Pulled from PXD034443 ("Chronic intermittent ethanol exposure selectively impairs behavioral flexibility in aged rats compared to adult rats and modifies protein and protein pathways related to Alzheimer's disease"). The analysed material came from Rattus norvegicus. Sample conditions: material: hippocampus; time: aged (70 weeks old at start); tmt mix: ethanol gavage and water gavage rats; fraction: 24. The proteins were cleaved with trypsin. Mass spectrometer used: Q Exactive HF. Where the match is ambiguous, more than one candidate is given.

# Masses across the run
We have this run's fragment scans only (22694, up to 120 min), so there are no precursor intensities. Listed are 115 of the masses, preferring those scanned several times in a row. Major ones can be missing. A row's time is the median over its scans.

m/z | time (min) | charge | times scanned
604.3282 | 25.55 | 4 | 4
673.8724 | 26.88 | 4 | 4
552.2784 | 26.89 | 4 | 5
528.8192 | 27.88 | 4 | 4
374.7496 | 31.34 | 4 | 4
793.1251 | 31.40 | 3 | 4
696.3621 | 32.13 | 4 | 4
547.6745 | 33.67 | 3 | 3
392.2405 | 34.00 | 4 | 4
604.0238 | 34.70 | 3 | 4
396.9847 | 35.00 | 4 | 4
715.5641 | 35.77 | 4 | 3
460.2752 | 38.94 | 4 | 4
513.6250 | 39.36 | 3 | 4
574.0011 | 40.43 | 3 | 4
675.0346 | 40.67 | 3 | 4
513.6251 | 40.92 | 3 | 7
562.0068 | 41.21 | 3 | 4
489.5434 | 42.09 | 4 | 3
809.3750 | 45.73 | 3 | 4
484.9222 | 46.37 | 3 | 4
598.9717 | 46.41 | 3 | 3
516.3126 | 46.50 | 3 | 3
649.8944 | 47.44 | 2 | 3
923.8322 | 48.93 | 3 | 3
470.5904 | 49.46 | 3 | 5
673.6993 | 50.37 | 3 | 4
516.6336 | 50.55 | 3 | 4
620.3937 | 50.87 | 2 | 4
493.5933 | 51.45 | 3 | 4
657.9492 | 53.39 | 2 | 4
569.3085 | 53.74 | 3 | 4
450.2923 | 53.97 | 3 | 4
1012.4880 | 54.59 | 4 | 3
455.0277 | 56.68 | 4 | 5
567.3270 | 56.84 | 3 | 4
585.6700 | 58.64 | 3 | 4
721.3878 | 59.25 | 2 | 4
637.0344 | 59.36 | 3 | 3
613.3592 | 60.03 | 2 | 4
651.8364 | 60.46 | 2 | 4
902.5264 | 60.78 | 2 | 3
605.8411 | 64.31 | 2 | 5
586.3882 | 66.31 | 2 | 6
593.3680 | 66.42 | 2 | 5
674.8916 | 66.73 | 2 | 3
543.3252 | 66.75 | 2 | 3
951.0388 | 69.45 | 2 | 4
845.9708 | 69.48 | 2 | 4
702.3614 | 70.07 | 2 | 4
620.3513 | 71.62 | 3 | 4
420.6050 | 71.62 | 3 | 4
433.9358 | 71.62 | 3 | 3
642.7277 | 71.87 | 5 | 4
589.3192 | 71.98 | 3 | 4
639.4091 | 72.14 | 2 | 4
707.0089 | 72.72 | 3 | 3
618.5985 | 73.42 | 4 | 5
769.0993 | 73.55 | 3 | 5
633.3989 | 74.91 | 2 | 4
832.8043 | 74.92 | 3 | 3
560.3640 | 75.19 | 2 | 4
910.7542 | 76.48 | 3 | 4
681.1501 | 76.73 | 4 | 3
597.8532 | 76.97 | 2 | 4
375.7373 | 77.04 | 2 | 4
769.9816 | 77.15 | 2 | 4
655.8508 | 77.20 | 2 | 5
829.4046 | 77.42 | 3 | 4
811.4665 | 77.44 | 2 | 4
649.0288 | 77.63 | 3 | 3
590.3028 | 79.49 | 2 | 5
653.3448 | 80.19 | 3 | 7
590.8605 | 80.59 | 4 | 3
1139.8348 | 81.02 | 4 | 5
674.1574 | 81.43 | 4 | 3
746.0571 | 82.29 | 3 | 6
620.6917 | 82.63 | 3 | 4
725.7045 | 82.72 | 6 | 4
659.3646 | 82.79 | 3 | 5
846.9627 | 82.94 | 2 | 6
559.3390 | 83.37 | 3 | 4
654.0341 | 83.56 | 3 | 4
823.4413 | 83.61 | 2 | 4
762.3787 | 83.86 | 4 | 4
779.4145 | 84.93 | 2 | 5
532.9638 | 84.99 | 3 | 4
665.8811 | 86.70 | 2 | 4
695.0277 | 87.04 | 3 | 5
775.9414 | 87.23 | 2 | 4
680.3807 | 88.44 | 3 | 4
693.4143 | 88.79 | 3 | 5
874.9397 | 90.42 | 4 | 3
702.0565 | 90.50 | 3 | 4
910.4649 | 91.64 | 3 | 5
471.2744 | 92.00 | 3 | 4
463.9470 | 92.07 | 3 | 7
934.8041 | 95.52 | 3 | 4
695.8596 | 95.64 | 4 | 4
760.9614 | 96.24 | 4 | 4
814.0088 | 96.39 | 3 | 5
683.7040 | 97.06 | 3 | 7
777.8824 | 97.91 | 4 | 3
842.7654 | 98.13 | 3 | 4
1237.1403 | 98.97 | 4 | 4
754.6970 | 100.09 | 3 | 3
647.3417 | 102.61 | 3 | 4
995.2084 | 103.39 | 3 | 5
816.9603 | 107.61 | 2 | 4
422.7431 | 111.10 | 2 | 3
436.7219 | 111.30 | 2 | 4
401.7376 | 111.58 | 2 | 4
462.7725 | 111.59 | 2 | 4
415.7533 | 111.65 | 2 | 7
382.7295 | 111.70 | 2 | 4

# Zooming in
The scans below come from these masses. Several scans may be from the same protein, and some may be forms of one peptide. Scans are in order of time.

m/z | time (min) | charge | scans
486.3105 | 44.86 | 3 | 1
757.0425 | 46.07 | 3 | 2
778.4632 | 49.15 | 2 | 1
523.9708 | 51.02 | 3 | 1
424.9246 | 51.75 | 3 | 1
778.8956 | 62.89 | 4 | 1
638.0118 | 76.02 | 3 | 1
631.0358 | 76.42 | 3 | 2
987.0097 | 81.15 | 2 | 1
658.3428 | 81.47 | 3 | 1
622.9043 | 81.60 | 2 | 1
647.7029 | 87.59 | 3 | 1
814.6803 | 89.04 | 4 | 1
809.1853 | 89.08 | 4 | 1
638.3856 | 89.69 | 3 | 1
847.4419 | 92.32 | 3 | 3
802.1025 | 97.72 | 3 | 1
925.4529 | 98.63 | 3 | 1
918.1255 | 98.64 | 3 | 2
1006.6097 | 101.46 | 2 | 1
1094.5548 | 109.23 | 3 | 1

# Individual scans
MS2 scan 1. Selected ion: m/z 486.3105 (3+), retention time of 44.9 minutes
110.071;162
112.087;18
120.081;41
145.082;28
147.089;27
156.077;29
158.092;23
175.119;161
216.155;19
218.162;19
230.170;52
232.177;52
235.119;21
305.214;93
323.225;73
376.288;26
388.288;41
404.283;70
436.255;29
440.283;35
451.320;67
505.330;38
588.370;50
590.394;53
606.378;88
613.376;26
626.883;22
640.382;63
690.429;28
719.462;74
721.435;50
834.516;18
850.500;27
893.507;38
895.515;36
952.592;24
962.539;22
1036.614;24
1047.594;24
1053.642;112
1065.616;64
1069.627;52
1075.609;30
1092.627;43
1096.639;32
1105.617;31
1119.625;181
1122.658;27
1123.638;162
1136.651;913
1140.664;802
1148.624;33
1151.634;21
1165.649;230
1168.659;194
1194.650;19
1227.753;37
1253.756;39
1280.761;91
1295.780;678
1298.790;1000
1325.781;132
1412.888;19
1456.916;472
Best match: (tmtpro)-VTTLMK(tmtpro)R
Certainty: fairly high
Other candidates: n/a
Source protein: CaM kinase-like vesicle-associated protein (Camkv, Q63092)
Peaks accounted for:
175.119: y1+
952.592: y5+
1053.642: y6+
404.283: b1+
505.330: b2+
606.378: b3+
719.462: b4+
850.500: b5+
158.092: y1-NH3+
590.394: y2-NH3+
721.435: y3-NH3+
834.516: y4-NH3+
1036.614: y6-NH3+
588.370: b3-H2O+
376.288: a1+
1456.916: precursor+
112.087: imm R-NH3
305.214: intact tag

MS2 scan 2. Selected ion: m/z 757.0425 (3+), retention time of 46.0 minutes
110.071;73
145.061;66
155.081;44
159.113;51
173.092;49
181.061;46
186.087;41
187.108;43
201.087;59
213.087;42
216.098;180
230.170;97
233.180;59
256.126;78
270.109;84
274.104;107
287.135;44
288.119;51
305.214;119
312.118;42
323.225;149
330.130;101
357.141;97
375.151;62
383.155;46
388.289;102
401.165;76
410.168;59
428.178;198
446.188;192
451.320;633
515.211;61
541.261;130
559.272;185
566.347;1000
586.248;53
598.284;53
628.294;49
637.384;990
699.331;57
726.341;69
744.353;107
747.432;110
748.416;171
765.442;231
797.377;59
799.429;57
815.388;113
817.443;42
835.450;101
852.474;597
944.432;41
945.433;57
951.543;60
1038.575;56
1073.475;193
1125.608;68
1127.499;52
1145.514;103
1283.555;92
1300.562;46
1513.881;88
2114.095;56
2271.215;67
Best match: SGETALGQAEEASSVSQADK(tmtpro)
Certainty: high
Other candidates: n/a
Source protein: A-kinase anchor protein 5 (Akap5, P24587)
Peaks accounted for:
451.320: y1+
566.347: y2+
637.384: y3+
765.442: y4+
852.474: y5+
951.543: y6+
1038.575: y7+
1125.608: y8+
145.061: b2+
274.104: b3+
375.151: b4+
446.188: b5+
559.272: b6+
744.353: b8+
815.388: b9+
944.432: b10+
1073.475: b11+
747.432: y4-H2O+
748.416: y4-NH3+
835.450: y5-NH3+
357.141: b4-H2O+
428.178: b5-H2O+
541.261: b6-H2O+
598.284: b7-H2O+
726.341: b8-H2O+
797.377: b9-H2O+
1300.562: b14-H2O+
155.081: internal TA-H2O
159.113: internal SV-CO
173.092: internal TA
186.087: internal GQ
187.108: internal SV
201.087: internal AE
216.098: internal SQ
270.109: internal GET-H2O
287.135: internal SQA
288.119: internal GET
312.118: internal AEE-H2O
330.130: internal AEE
401.165: internal AEEA
305.214: intact tag

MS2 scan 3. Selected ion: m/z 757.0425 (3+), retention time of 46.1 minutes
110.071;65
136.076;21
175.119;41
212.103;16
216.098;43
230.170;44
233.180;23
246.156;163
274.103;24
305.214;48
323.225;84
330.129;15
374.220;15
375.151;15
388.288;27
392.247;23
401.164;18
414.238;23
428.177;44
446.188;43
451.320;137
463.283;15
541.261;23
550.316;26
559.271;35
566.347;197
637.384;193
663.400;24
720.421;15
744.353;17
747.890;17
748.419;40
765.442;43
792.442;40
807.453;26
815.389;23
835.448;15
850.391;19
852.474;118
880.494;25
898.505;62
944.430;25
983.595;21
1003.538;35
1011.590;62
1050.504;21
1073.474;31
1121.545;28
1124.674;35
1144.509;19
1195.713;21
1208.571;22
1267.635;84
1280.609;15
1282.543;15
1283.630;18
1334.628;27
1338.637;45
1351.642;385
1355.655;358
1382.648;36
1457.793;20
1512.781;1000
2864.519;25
The same precursor as scan 2 and at about the same time. Recurring here: scan 2's b9+, b10+, b11+, y1+, y2+, y3+, y4+ and y5+.
Best match: SGETALGQAEEASSVSQADK(tmtpro)
Certainty: high
Other candidates: n/a
Source protein: A-kinase anchor protein 5 (Akap5, P24587)
Peaks accounted for:
451.320: y1+
566.347: y2+
637.384: y3+
765.442: y4+
852.474: y5+
274.103: b3+
375.151: b4+
446.188: b5+
559.271: b6+
744.353: b8+
815.389: b9+
944.430: b10+
1073.474: b11+
1144.509: b12+
748.419: y4-NH3+
374.220: y4-H2O++
835.448: y5-NH3+
428.177: b5-H2O+
541.261: b6-H2O+
330.129: internal AEE
401.164: internal AEEA
305.214: intact tag

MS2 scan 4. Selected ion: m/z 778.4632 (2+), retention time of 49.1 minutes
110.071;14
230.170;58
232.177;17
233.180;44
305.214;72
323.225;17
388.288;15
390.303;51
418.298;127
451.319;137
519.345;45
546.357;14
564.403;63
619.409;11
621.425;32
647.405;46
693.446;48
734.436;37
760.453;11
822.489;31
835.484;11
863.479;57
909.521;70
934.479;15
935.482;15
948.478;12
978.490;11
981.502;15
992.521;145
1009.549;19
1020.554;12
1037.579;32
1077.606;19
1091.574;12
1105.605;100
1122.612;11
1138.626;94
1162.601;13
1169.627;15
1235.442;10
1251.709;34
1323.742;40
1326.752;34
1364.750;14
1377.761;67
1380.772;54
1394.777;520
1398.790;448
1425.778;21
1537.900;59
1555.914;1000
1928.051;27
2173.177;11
Best match: (tmtpro)-LTQSEEIK(tmtpro)
Certainty: high
Other candidates: n/a
Source protein: STE20-like serine/threonine-protein kinase (Slk, O08815)
Peaks accounted for:
451.319: y1+
564.403: y2+
693.446: y3+
822.489: y4+
909.521: y5+
1037.579: y6+
1138.626: y7+
418.298: b1+
519.345: b2+
647.405: b3+
734.436: b4+
863.479: b5+
992.521: b6+
1105.605: b7+
1020.554: y6-NH3+
390.303: a1+
619.409: a3+
835.484: a5+
1077.606: a7+
1555.914: precursor+
305.214: intact tag

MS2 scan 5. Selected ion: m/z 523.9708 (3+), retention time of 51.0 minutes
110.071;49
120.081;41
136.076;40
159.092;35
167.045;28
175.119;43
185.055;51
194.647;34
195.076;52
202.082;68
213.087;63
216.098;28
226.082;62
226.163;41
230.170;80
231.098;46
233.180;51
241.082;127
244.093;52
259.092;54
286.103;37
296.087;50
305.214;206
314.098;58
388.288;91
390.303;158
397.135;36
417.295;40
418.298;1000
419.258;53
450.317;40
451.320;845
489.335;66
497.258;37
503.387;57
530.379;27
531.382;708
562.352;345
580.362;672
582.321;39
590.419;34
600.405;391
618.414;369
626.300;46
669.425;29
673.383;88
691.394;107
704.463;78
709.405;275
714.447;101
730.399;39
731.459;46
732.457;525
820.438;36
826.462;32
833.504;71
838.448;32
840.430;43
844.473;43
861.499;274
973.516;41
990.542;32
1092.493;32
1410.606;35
Best match: (tmtpro)-LLSNEEEK(tmtpro)
Certainty: high
Other candidates: n/a
Source protein: Cyclin-G-associated kinase (Gak, P97874)
Peaks accounted for:
451.320: y1+
226.163: y1++
580.362: y2+
709.405: y3+
838.448: y4+
418.298: b1+
531.382: b2+
618.414: b3+
732.457: b4+
861.499: b5+
990.542: b6+
562.352: y2-H2O+
691.394: y3-H2O+
820.438: y4-H2O+
600.405: b3-H2O+
714.447: b4-H2O+
844.473: b5-NH3+
973.516: b6-NH3+
390.303: a1+
503.387: a2+
590.419: a3+
704.463: a4+
833.504: a5+
202.082: internal SN
216.098: internal NE-CO
226.082: internal NE-H2O
231.098: internal EE-CO
241.082: internal EE-H2O
244.093: internal NE
259.092: internal EE
305.214: intact tag

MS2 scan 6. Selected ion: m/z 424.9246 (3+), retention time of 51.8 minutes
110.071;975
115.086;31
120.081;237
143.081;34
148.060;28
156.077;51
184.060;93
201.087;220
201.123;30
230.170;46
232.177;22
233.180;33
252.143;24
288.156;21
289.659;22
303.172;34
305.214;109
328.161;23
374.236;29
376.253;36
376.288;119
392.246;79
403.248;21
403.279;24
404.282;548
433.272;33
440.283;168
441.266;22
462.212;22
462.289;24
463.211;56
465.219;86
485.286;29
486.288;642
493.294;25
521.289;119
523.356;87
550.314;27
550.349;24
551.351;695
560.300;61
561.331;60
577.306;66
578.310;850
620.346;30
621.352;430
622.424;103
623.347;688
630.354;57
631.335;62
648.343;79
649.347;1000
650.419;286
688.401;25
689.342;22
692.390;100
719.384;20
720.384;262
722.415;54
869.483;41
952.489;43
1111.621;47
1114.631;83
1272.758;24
Best match: no confident match

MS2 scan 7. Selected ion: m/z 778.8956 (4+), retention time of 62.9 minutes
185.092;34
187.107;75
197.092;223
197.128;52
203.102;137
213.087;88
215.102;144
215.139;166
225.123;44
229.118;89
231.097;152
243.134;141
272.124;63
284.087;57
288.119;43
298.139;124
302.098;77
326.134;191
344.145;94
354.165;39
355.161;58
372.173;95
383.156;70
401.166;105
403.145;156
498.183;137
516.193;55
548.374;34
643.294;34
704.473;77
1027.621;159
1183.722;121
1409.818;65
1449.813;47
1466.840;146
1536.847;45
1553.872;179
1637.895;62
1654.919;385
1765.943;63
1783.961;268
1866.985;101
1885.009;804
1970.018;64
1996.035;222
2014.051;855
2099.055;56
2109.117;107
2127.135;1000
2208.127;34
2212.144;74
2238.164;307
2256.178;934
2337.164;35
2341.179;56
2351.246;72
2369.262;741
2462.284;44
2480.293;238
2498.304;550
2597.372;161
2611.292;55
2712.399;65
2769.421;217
Best match: (ac)-ATEGDVELELETETSGPERPPEK(tmtpro)PR
Certainty: high
Other candidates: n/a
Source protein: Huntingtin interacting protein K (Hypk, A0ABK0LRE4)
Peaks accounted for:
704.473: y3+
1027.621: y6+
1183.722: y7+
1409.818: y9+
1466.840: y10+
1553.872: y11+
1654.919: y12+
1783.961: y13+
1885.009: y14+
2014.051: y15+
2127.135: y16+
2256.178: y17+
2369.262: y18+
2498.304: y19+
2597.372: y20+
2712.399: y21+
2769.421: y22+
215.102: b2+
344.145: b3+
401.166: b4+
516.193: b5+
1449.813: y10-NH3+
1536.847: y11-NH3+
1637.895: y12-NH3+
1765.943: y13-H2O+
1866.985: y14-H2O+
1996.035: y15-H2O+
2109.117: y16-H2O+
2238.164: y17-H2O+
2351.246: y18-H2O+
2480.293: y19-H2O+
197.092: b2-H2O+
326.134: b3-H2O+
383.156: b4-H2O+
498.183: b5-H2O+
187.107: a2+
203.102: internal TE-CO
213.087: internal TE-H2O
215.139: internal EL-CO
225.123: internal EL-H2O
229.118: internal VE
231.097: internal TE
243.134: internal EL
272.124: internal GDV
284.087: internal EGD-H2O
288.119: internal TEG
302.098: internal EGD
403.145: internal TEGD

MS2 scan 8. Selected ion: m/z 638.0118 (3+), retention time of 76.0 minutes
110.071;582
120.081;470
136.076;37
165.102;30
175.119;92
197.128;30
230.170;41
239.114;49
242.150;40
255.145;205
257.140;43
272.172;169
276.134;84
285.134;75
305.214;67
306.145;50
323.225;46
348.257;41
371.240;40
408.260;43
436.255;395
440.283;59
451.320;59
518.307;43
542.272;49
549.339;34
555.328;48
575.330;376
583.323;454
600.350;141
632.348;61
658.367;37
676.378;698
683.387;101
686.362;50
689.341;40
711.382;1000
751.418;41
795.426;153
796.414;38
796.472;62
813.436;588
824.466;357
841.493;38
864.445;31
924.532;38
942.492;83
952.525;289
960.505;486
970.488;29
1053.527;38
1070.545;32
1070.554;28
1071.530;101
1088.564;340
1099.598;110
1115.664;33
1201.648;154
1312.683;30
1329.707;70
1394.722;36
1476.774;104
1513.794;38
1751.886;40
Best match: (tmtpro)-MFQIQFHTGFVPR
Certainty: high
Other candidates: n/a
Source protein: Cyclin-G-associated kinase (Gak, P97874)
Peaks accounted for:
175.119: y1+
272.172: y2+
371.240: y3+
518.307: y4+
575.330: y5+
676.378: y6+
813.436: y7+
960.505: y8+
1088.564: y9+
1201.648: y10+
1329.707: y11+
1476.774: y12+
436.255: b1+
583.323: b2+
711.382: b3+
824.466: b4+
952.525: b5+
1099.598: b6+
1394.722: b9+
255.145: y2-NH3+
658.367: y6-H2O+
795.426: y7-H2O+
796.414: y7-NH3+
942.492: y8-H2O+
1070.554: y9-H2O+
1071.530: y9-NH3+
1312.683: y11-NH3+
408.260: a1+
555.328: a2+
683.387: a3+
796.472: a4+
924.532: a5+
197.128: internal VP
239.114: internal HT
242.150: internal QI
257.140: internal FH-CO
276.134: internal FQ
285.134: internal FH
306.145: internal TGF
110.071: imm H
120.081: imm F
305.214: intact tag

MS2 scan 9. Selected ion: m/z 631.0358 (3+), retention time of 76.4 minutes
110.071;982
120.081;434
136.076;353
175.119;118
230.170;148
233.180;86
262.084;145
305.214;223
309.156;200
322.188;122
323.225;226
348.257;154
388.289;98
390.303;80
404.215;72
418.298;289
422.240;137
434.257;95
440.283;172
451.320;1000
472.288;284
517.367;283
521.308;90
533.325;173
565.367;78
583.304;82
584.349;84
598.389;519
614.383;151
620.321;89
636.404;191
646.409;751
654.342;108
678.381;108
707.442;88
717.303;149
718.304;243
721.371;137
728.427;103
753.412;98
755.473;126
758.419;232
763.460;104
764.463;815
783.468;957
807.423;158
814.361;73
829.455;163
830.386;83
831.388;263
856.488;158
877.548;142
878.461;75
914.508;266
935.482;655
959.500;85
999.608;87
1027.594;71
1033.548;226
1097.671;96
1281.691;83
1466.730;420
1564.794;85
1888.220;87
Best match: (tmtpro)-IFAAGLASGANYK(tmtpro)
Certainty: high
Other candidates: n/a
Source protein: Ras-interacting protein 1 (Rasip1, A0A8L2QHS0)
Peaks accounted for:
451.320: y1+
614.383: y2+
728.427: y3+
856.488: y5+
418.298: b1+
565.367: b2+
636.404: b3+
707.442: b4+
764.463: b5+
877.548: b6+
390.303: a1+
120.081: imm F
136.076: imm Y
305.214: intact tag

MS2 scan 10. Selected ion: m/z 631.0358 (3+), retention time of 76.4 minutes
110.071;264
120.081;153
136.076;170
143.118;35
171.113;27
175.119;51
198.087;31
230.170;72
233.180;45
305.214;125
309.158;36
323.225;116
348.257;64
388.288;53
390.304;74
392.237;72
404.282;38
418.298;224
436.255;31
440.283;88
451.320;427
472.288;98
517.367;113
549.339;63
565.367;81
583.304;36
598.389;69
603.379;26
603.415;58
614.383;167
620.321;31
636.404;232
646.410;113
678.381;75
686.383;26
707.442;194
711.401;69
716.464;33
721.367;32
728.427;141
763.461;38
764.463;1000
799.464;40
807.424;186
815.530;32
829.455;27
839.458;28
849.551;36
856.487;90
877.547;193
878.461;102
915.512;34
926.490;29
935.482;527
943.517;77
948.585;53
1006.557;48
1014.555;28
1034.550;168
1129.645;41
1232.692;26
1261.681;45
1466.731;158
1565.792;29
Same precursor as scan 9 and at about the same time. Shared peaks include that scan's b3+, b4+, b5+, b6+, y1+, y2+, y3+ and y5+.
Best match: (tmtpro)-IFAAGLASGANYK(tmtpro)
Certainty: high
Other candidates: n/a
Source protein: Ras-interacting protein 1 (Rasip1, A0A8L2QHS0)
Peaks accounted for:
451.320: y1+
614.383: y2+
728.427: y3+
799.464: y4+
856.487: y5+
943.517: y6+
1014.555: y7+
418.298: b1+
565.367: b2+
636.404: b3+
707.442: b4+
764.463: b5+
877.547: b6+
948.585: b7+
711.401: y3-NH3+
839.458: y5-NH3+
926.490: y6-NH3+
390.304: a1+
849.551: a6+
143.118: internal GL-CO
171.113: internal GL
120.081: imm F
136.076: imm Y
305.214: intact tag

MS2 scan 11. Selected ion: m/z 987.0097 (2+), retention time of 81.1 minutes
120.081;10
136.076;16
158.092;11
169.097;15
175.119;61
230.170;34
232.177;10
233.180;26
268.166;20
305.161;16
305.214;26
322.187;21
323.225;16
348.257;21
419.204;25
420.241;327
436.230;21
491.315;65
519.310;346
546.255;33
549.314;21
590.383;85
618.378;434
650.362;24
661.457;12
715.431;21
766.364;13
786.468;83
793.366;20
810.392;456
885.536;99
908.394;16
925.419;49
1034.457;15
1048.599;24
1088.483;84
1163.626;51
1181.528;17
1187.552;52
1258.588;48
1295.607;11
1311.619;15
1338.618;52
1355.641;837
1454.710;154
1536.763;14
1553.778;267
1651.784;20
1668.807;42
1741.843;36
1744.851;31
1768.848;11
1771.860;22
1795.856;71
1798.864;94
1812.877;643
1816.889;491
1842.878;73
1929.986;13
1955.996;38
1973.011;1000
Best match: (tmtpro)-DVVPAVYDC(cam)TLNFR
Certainty: high
Other candidates: n/a
Source protein: 1-acyl-sn-glycerol-3-phosphate acyltransferase delta (Agpat4, Q924S1)
Peaks accounted for:
175.119: y1+
322.187: y2+
436.230: y3+
549.314: y4+
650.362: y5+
810.392: y6+
925.419: y7+
1088.483: y8+
1187.552: y9+
1258.588: y10+
1355.641: y11+
1454.710: y12+
1553.778: y13+
420.241: b1+
519.310: b2+
618.378: b3+
715.431: b4+
786.468: b5+
885.536: b6+
1048.599: b7+
1163.626: b8+
158.092: y1-NH3+
305.161: y2-NH3+
419.204: y3-NH3+
793.366: y6-NH3+
908.394: y7-NH3+
1338.618: y11-NH3+
1536.763: y13-NH3+
491.315: a2+
590.383: a3+
1973.011: precursor+
169.097: internal PA
268.166: internal VPA
546.255: internal PAVYD
120.081: imm F
136.076: imm Y
305.214: intact tag

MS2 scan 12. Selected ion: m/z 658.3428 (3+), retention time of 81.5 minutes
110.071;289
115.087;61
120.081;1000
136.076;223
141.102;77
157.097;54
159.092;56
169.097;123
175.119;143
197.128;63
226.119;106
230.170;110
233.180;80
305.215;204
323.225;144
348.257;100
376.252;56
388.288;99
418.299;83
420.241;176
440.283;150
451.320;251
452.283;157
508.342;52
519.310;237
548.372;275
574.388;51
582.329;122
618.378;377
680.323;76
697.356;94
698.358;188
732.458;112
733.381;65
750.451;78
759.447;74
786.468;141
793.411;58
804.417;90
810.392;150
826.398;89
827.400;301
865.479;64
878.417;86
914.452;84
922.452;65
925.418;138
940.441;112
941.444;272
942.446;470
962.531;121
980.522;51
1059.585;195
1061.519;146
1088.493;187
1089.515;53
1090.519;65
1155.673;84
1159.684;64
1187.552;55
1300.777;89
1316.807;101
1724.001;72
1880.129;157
The same neutral mass as scan 11, in a different charge state and at about the same time. Recurring here: scan 11's b1+, b2+, b3+, b5+, y1+, y6+, y7+ and y9+.
Best match: (tmtpro)-DVVPAVYDC(cam)TLNFR
Certainty: high
Other candidates: n/a
Source protein: 1-acyl-sn-glycerol-3-phosphate acyltransferase delta (Agpat4, Q924S1)
Peaks accounted for:
175.119: y1+
810.392: y6+
925.418: y7+
1187.552: y9+
420.241: b1+
519.310: b2+
618.378: b3+
786.468: b5+
120.081: imm F
136.076: imm Y
305.215: intact tag

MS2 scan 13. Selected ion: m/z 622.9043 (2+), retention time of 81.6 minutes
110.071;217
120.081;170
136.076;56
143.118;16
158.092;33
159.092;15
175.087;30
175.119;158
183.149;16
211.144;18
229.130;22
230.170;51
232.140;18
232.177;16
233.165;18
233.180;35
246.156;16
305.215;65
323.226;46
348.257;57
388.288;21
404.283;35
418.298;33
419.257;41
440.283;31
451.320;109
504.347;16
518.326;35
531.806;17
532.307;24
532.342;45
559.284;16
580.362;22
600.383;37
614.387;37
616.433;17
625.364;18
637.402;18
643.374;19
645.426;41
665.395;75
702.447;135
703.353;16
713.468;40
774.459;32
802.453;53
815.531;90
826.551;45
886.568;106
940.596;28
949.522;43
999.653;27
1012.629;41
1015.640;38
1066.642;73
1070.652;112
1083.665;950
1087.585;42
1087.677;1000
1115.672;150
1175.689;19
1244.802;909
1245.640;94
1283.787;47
Best match: (tmtpro)-NLLGLALAR
Certainty: high
Other candidates: n/a
Source protein: Ribonuclease P protein subunit p25-like protein (Rpp25l, A6IIW5)
Peaks accounted for:
175.119: y1+
246.156: y2+
600.383: y6+
713.468: y7+
826.551: y8+
419.257: b1+
532.342: b2+
645.426: b3+
702.447: b4+
815.531: b5+
886.568: b6+
999.653: b7+
158.092: y1-NH3+
229.130: y2-NH3+
504.347: a2+
614.387: precursor-NH3++
1244.802: precursor+
305.215: intact tag

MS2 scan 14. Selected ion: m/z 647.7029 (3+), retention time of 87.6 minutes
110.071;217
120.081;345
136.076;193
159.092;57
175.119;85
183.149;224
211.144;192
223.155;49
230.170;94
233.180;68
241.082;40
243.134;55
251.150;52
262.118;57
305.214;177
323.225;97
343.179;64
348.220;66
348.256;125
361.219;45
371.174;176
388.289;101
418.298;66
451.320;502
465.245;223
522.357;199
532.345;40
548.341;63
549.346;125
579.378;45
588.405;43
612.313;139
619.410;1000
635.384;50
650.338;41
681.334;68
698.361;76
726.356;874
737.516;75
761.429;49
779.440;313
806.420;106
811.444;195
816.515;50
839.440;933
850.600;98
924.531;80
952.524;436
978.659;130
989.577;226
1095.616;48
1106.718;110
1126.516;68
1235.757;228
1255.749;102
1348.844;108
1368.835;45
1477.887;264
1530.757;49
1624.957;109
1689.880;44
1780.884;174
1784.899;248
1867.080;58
Best match: (tmtpro)-C(cam)FNLLPLC(cam)PAK(tmtpro)
Certainty: high
Other candidates: n/a
Source protein: Apoptosis-associated tyrosine kinase (Aatk, A0ABK0M0C0)
Peaks accounted for:
451.320: y1+
522.357: y2+
619.410: y3+
779.440: y4+
989.577: y6+
465.245: b1+
612.313: b2+
726.356: b3+
839.440: b4+
952.524: b5+
761.429: y4-H2O+
698.361: a3+
811.444: a4+
924.531: a5+
183.149: internal LP-CO
211.144: internal LP
262.118: internal FN
371.174: internal PLC(cam)
120.081: imm F
305.214: intact tag

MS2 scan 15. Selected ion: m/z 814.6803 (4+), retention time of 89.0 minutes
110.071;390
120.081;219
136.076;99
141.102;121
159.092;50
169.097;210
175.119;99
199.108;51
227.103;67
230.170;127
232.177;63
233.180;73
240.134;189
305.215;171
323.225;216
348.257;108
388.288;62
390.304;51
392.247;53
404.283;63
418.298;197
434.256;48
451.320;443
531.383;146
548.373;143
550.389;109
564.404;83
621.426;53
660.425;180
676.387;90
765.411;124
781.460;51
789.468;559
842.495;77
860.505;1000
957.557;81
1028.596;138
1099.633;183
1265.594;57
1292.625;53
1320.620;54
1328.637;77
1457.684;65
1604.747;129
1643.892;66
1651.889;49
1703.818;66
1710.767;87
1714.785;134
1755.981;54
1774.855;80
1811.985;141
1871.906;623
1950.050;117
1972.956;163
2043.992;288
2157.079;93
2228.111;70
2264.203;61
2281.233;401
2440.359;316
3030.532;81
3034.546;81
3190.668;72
Best match: (tmtpro)-IIEEAPAAIATPAVFEHMEQC(cam)AVK(tmtpro) with a sodium ion in place of a proton (+21.982 Da) (unlocalised)
Certainty: fairly high
Other candidates: n/a
Source protein: Acetyl-CoA carboxylase 1 (Acaca, P11497)
Peaks accounted for:
451.320: y1+
550.389: y2+
621.426: y3+
781.460: y4+
1328.637: y8+
1457.684: y9+
1604.747: y10+
1703.818: y11+
1774.855: y12+
1871.906: y13+
1972.956: y14+
2043.992: y15+
2157.079: y16+
2228.111: y17+
418.298: b1+
531.383: b2+
660.425: b3+
789.468: b4+
860.505: b5+
957.557: b6+
1028.596: b7+
1099.633: b8+
842.495: b5-H2O+
390.304: a1+
141.102: internal AP-CO
169.097: internal AP
199.108: internal TP
240.134: internal APA
110.071: imm H
120.081: imm F
305.215: intact tag

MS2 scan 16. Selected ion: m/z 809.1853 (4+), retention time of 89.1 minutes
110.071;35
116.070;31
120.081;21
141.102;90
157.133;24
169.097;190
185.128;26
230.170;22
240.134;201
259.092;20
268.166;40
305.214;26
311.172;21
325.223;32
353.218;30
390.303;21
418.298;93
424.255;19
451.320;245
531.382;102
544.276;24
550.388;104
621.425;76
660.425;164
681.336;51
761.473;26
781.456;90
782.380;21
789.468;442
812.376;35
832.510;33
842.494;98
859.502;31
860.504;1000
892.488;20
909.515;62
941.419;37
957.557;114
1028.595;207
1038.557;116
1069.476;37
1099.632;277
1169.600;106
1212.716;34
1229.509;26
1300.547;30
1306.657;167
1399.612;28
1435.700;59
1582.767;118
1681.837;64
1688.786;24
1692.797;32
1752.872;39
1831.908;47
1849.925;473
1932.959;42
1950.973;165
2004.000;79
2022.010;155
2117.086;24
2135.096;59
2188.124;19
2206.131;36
Against scan 15, this peptide measures about 21.98 Da lighter. The peaks in common include scan 15's b5+, b6+, b7+, b8+, y1+, y2+, y3+ and y4+. Shifted by that mass: scan 15's y8+ to 1306.657, y9+ to 1435.700, y10+ to 1582.767, y11+ to 1681.837, y12+ to 1752.872.
Best match: (tmtpro)-IIEEAPAAIATPAVFEHMEQC(cam)AVK(tmtpro)
Certainty: high
Other candidates: n/a
Source protein: Acetyl-CoA carboxylase 1 (Acaca, P11497)
Peaks accounted for:
451.320: y1+
550.388: y2+
621.425: y3+
781.456: y4+
909.515: y5+
1038.557: y6+
1169.600: y7+
1306.657: y8+
1435.700: y9+
1582.767: y10+
1681.837: y11+
1752.872: y12+
1849.925: y13+
1950.973: y14+
2022.010: y15+
2135.096: y16+
2206.131: y17+
418.298: b1+
531.382: b2+
660.425: b3+
789.468: b4+
860.504: b5+
957.557: b6+
1028.595: b7+
1099.632: b8+
1212.716: b9+
892.488: y5-NH3+
1831.908: y13-H2O+
1932.959: y14-H2O+
2004.000: y15-H2O+
2117.086: y16-H2O+
2188.124: y17-H2O+
842.494: b5-H2O+
390.303: a1+
761.473: a4+
832.510: a5+
141.102: internal AP-CO
157.133: internal AI-CO
169.097: internal AP
185.128: internal AI
240.134: internal APA
259.092: internal EE
268.166: internal PAV
311.172: internal APAA
353.218: internal PAAI
424.255: internal PAAIA
544.276: internal PAVFE
681.336: internal PAVFEH
110.071: imm H
120.081: imm F
305.214: intact tag

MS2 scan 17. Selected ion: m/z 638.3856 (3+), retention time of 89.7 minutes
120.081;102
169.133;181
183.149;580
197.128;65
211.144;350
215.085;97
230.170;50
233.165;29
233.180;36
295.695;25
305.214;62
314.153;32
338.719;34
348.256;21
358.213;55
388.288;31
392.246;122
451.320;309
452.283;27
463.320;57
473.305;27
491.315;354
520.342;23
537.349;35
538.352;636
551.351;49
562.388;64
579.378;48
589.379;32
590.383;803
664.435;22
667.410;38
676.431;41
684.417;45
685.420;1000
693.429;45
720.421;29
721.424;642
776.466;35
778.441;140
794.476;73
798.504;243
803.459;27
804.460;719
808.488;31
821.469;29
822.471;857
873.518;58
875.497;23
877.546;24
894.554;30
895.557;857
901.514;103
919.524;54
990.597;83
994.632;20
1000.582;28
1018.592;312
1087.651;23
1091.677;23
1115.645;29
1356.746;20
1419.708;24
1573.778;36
Best match: (tmtpro)-SVVMTPVPLFSK(tmtpro)
Certainty: high
Other candidates: n/a
Source protein: Cyclin-G-associated kinase (Gak, P97874)
Peaks accounted for:
451.320: y1+
538.352: y2+
685.420: y3+
798.504: y4+
895.557: y5+
994.632: y6+
1091.677: y7+
392.246: b1+
491.315: b2+
590.383: b3+
721.424: b4+
822.471: b5+
919.524: b6+
1018.592: b7+
1115.645: b8+
520.342: y2-H2O+
667.410: y3-H2O+
877.546: y5-H2O+
473.305: b2-H2O+
804.460: b5-H2O+
901.514: b6-H2O+
1000.582: b7-H2O+
463.320: a2+
562.388: a3+
693.429: a4+
794.476: a5+
990.597: a7+
1087.651: a8+
169.133: internal PV-CO
183.149: internal PL-CO
197.128: internal PV
211.144: internal PL
358.213: internal PLF
120.081: imm F
305.214: intact tag

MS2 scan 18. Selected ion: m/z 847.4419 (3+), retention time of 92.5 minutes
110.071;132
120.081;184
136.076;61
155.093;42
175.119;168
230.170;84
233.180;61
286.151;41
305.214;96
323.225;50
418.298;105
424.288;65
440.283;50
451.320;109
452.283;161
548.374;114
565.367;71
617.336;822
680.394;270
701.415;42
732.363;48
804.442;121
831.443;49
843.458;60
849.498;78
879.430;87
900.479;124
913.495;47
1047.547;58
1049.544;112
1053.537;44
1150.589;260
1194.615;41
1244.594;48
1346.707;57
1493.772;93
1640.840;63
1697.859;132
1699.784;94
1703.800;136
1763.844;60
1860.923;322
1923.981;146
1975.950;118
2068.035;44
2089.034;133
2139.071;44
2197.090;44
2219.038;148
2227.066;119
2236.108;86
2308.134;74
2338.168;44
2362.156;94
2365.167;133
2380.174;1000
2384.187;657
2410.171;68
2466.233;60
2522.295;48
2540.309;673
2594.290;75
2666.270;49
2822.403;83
Best match: no peptide assigned

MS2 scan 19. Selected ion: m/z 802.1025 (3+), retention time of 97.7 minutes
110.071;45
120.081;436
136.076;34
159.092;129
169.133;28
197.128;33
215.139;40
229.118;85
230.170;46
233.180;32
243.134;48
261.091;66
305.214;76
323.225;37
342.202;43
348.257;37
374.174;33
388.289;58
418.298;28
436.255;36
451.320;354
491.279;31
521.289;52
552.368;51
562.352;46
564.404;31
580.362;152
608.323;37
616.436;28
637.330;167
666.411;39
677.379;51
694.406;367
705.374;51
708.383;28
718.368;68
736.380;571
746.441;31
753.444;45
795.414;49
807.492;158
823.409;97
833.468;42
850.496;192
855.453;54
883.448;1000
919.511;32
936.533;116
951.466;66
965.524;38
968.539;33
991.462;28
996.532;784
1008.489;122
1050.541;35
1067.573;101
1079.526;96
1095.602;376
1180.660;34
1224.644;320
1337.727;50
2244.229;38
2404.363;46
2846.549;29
Best match: (tmtpro)-TDSQFLVEIMEINEK(tmtpro)
Certainty: high
Other candidates: n/a
Source protein: HscB mitochondrial iron-sulfur cluster co-chaperone (Hscb, A0A8I6A2K9)
Peaks accounted for:
451.320: y1+
580.362: y2+
694.406: y3+
807.492: y4+
936.533: y5+
1067.573: y6+
1180.660: y7+
521.289: b2+
608.323: b3+
736.380: b4+
883.448: b5+
996.532: b6+
1095.602: b7+
1224.644: b8+
1337.727: b9+
562.352: y2-H2O+
677.379: y3-NH3+
919.511: y5-NH3+
1050.541: y6-NH3+
718.368: b4-H2O+
708.383: a4+
855.453: a5+
968.539: a6+
215.139: internal EI-CO
229.118: internal VE
243.134: internal EI
261.091: internal ME
342.202: internal LVE
374.174: internal EIM
120.081: imm F
305.214: intact tag

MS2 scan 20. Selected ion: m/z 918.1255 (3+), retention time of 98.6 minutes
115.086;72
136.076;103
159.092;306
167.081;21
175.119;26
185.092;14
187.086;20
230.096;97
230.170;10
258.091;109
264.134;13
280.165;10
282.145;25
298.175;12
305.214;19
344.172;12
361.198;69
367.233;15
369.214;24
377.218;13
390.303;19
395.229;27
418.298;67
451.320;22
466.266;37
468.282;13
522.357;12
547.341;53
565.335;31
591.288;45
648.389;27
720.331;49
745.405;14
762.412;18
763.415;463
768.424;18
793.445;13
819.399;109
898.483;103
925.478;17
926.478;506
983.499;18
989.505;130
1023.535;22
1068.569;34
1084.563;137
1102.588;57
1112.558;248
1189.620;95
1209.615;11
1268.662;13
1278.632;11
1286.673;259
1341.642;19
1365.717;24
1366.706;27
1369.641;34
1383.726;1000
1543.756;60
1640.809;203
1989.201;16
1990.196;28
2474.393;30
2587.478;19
Best match: (tmtpro)-IETDYWPC(cam)PPSLAVVETEWR
Certainty: high
Other candidates: n/a
Source protein: Dematin actin binding protein (Dmtn, A0A8I6AT61)
Peaks accounted for:
175.119: y1+
361.198: y2+
591.288: y4+
720.331: y5+
819.399: y6+
989.505: y8+
1102.588: y9+
1189.620: y10+
1286.673: y11+
1383.726: y12+
1543.756: y13+
1640.809: y14+
418.298: b1+
547.341: b2+
648.389: b3+
763.415: b4+
926.478: b5+
1112.558: b6+
1209.615: b7+
1369.641: b8+
344.172: y2-NH3+
1268.662: y11-H2O+
1365.717: y12-H2O+
1366.706: y12-NH3+
745.405: b4-H2O+
390.303: a1+
898.483: a5+
1084.563: a6+
1341.642: a8+
167.081: internal PS-H2O
185.092: internal PS
230.096: internal PC(cam)-CO
258.091: internal PC(cam)
264.134: internal PPS-H2O
280.165: internal PSL-H2O
282.145: internal PPS
298.175: internal PSL
369.214: internal PSLA
395.229: internal PPSL
466.266: internal PPSLA
468.282: internal PSLAV
565.335: internal PPSLAV
136.076: imm Y
159.092: imm W
305.214: intact tag

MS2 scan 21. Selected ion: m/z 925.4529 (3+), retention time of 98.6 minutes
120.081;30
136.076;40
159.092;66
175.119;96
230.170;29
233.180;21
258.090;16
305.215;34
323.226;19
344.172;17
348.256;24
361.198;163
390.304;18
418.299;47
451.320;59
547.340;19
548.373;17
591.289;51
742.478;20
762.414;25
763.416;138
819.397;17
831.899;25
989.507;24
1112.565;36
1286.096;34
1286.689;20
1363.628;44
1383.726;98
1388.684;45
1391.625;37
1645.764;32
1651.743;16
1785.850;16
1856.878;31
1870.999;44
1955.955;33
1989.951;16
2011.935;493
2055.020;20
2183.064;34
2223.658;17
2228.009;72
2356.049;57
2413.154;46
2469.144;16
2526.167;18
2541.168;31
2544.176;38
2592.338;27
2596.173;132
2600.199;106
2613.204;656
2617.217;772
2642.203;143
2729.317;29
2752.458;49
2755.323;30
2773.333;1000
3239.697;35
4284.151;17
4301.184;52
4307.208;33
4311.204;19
Best match: unknown

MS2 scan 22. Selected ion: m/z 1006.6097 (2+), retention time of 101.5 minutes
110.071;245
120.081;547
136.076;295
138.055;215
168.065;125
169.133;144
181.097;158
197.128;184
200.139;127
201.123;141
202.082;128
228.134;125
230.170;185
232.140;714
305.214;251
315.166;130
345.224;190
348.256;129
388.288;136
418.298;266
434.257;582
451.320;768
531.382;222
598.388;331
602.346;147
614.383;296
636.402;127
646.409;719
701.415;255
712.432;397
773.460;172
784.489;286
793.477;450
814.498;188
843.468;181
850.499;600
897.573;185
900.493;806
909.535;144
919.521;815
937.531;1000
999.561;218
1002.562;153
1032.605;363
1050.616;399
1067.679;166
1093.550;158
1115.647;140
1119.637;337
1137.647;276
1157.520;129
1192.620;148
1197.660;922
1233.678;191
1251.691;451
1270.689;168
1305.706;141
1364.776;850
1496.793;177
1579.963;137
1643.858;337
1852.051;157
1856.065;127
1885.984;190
Best match: (tmtpro)-EPAVLMGILGIYK(tmtpro)
Certainty: high
Other candidates: n/a
Source protein: SCY1-like protein 2 (Scyl2, A0A0G2JVC2)
Peaks accounted for:
451.320: y1+
614.383: y2+
784.489: y4+
897.573: y5+
1067.679: y7+
434.257: b1+
602.346: b3+
701.415: b4+
814.498: b5+
1002.562: b7+
1115.647: b8+
136.076: imm Y
305.214: intact tag
Probable co-eluting peptide: (tmtpro)-LLDFGSLSNLQVTQPTVGMNFK(tmtpro)/3 at m/z 1006.56, with b2+ 531.382, y2+ 598.388, b3+ 646.409, y3+ 712.432, b4+ 793.477, y4+ 843.468, b5+ 850.499, y5+ 900.493, b6+ 937.531, y6+ 999.561, b7+ 1050.616, b8+ 1137.647, y8+ 1197.660, b9+ 1251.691, b10+ 1364.776

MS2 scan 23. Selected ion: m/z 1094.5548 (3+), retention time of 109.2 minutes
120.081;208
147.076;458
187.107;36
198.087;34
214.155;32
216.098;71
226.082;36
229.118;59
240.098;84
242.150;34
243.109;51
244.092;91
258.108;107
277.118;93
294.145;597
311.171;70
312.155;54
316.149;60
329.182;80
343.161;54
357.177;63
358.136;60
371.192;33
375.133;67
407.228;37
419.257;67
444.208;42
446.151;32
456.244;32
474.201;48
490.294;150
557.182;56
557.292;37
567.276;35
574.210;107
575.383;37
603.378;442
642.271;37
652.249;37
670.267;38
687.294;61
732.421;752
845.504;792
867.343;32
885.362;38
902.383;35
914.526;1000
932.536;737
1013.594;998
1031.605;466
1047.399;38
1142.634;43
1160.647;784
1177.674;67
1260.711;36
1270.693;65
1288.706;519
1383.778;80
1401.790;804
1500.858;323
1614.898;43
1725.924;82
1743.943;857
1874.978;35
Best match: (tmtpro)-NAIELSVEQLVNEMVSEDNQINTLFQ
Certainty: high
Other candidates: n/a
Source protein: A-kinase anchor protein 5 (Akap5, P24587)
Peaks accounted for:
147.076: y1+
294.145: y2+
407.228: y3+
419.257: b1+
490.294: b2+
603.378: b3+
732.421: b4+
845.504: b5+
932.536: b6+
1031.605: b7+
1160.647: b8+
1288.706: b9+
1401.790: b10+
1500.858: b11+
1614.898: b12+
1743.943: b13+
1874.978: b14+
277.118: y2-NH3+
914.526: b6-H2O+
1013.594: b7-H2O+
1142.634: b8-H2O+
1270.693: b9-H2O+
1383.778: b10-H2O+
1725.924: b13-H2O+
575.383: a3+
1260.711: a9+
187.107: internal SV
198.087: internal NT-H2O
214.155: internal QL-CO
216.098: internal NT
226.082: internal NE-H2O
229.118: internal VE
240.098: internal EQ-H2O
242.150: internal QL
243.109: internal NQ
244.092: internal NE
258.108: internal EQ
311.171: internal INT-H2O
316.149: internal SVE
329.182: internal INT
343.161: internal VNE
357.177: internal VEQ
358.136: internal DNQ
371.192: internal EQL
375.133: internal NEM
444.208: internal SVEQ
446.151: internal SEDN
456.244: internal LVNE
474.201: internal VNEM
120.081: imm F

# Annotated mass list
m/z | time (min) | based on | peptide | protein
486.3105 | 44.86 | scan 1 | (tmtpro)-VTTLMK(tmtpro)R | Camkv
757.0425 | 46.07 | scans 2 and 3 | SGETALGQAEEASSVSQADK(tmtpro) | Akap5
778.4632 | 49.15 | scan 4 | (tmtpro)-LTQSEEIK(tmtpro) | Slk
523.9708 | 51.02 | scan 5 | (tmtpro)-LLSNEEEK(tmtpro) | Gak
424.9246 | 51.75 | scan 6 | unlabelled | -
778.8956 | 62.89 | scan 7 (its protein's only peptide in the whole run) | (ac)-ATEGDVELELETETSGPERPPEK(tmtpro)PR | Hypk (rests on one peptide)
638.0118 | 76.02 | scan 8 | (tmtpro)-MFQIQFHTGFVPR | Gak
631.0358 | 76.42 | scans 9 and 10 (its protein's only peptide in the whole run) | (tmtpro)-IFAAGLASGANYK(tmtpro) | Rasip1 (rests on one peptide)
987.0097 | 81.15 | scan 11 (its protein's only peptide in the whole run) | (tmtpro)-DVVPAVYDC(cam)TLNFR | Agpat4 (rests on one peptide)
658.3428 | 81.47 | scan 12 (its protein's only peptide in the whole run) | (tmtpro)-DVVPAVYDC(cam)TLNFR | Agpat4 (rests on one peptide)
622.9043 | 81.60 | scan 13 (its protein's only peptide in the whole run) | (tmtpro)-NLLGLALAR | Rpp25l (rests on one peptide)
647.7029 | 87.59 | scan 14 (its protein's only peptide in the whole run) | (tmtpro)-C(cam)FNLLPLC(cam)PAK(tmtpro) | Aatk (rests on one peptide)
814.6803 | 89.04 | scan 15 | (tmtpro)-IIEEAPAAIATPAVFEHMEQC(cam)AVK(tmtpro) plus a sodium ion in place of a proton (+21.982 Da), site not determined | Acaca
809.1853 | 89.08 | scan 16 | (tmtpro)-IIEEAPAAIATPAVFEHMEQC(cam)AVK(tmtpro) | Acaca
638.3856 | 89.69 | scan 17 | (tmtpro)-SVVMTPVPLFSK(tmtpro) | Gak
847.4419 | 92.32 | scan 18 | unlabelled | -
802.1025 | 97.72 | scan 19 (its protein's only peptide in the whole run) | (tmtpro)-TDSQFLVEIMEINEK(tmtpro) | Hscb (rests on one peptide)
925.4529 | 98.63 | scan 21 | unlabelled | -
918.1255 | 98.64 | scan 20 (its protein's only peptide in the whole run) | (tmtpro)-IETDYWPC(cam)PPSLAVVETEWR | Dmtn (rests on one peptide)
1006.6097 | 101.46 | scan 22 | (tmtpro)-EPAVLMGILGIYK(tmtpro) | Scyl2
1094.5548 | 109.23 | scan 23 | (tmtpro)-NAIELSVEQLVNEMVSEDNQINTLFQ | Akap5

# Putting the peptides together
- Scans 2, 3 and 23: 2 peptides of A-kinase anchor protein 5 (Akap5, P24587). These scans cover residues 300-319 and 689-714 of its 714 residues.
- Scans 5, 8 and 17: 3 peptides of Cyclin-G-associated kinase (Gak, P97874). These scans cover residues 71-78, 577-588 and 662-674 of its 1305 residues.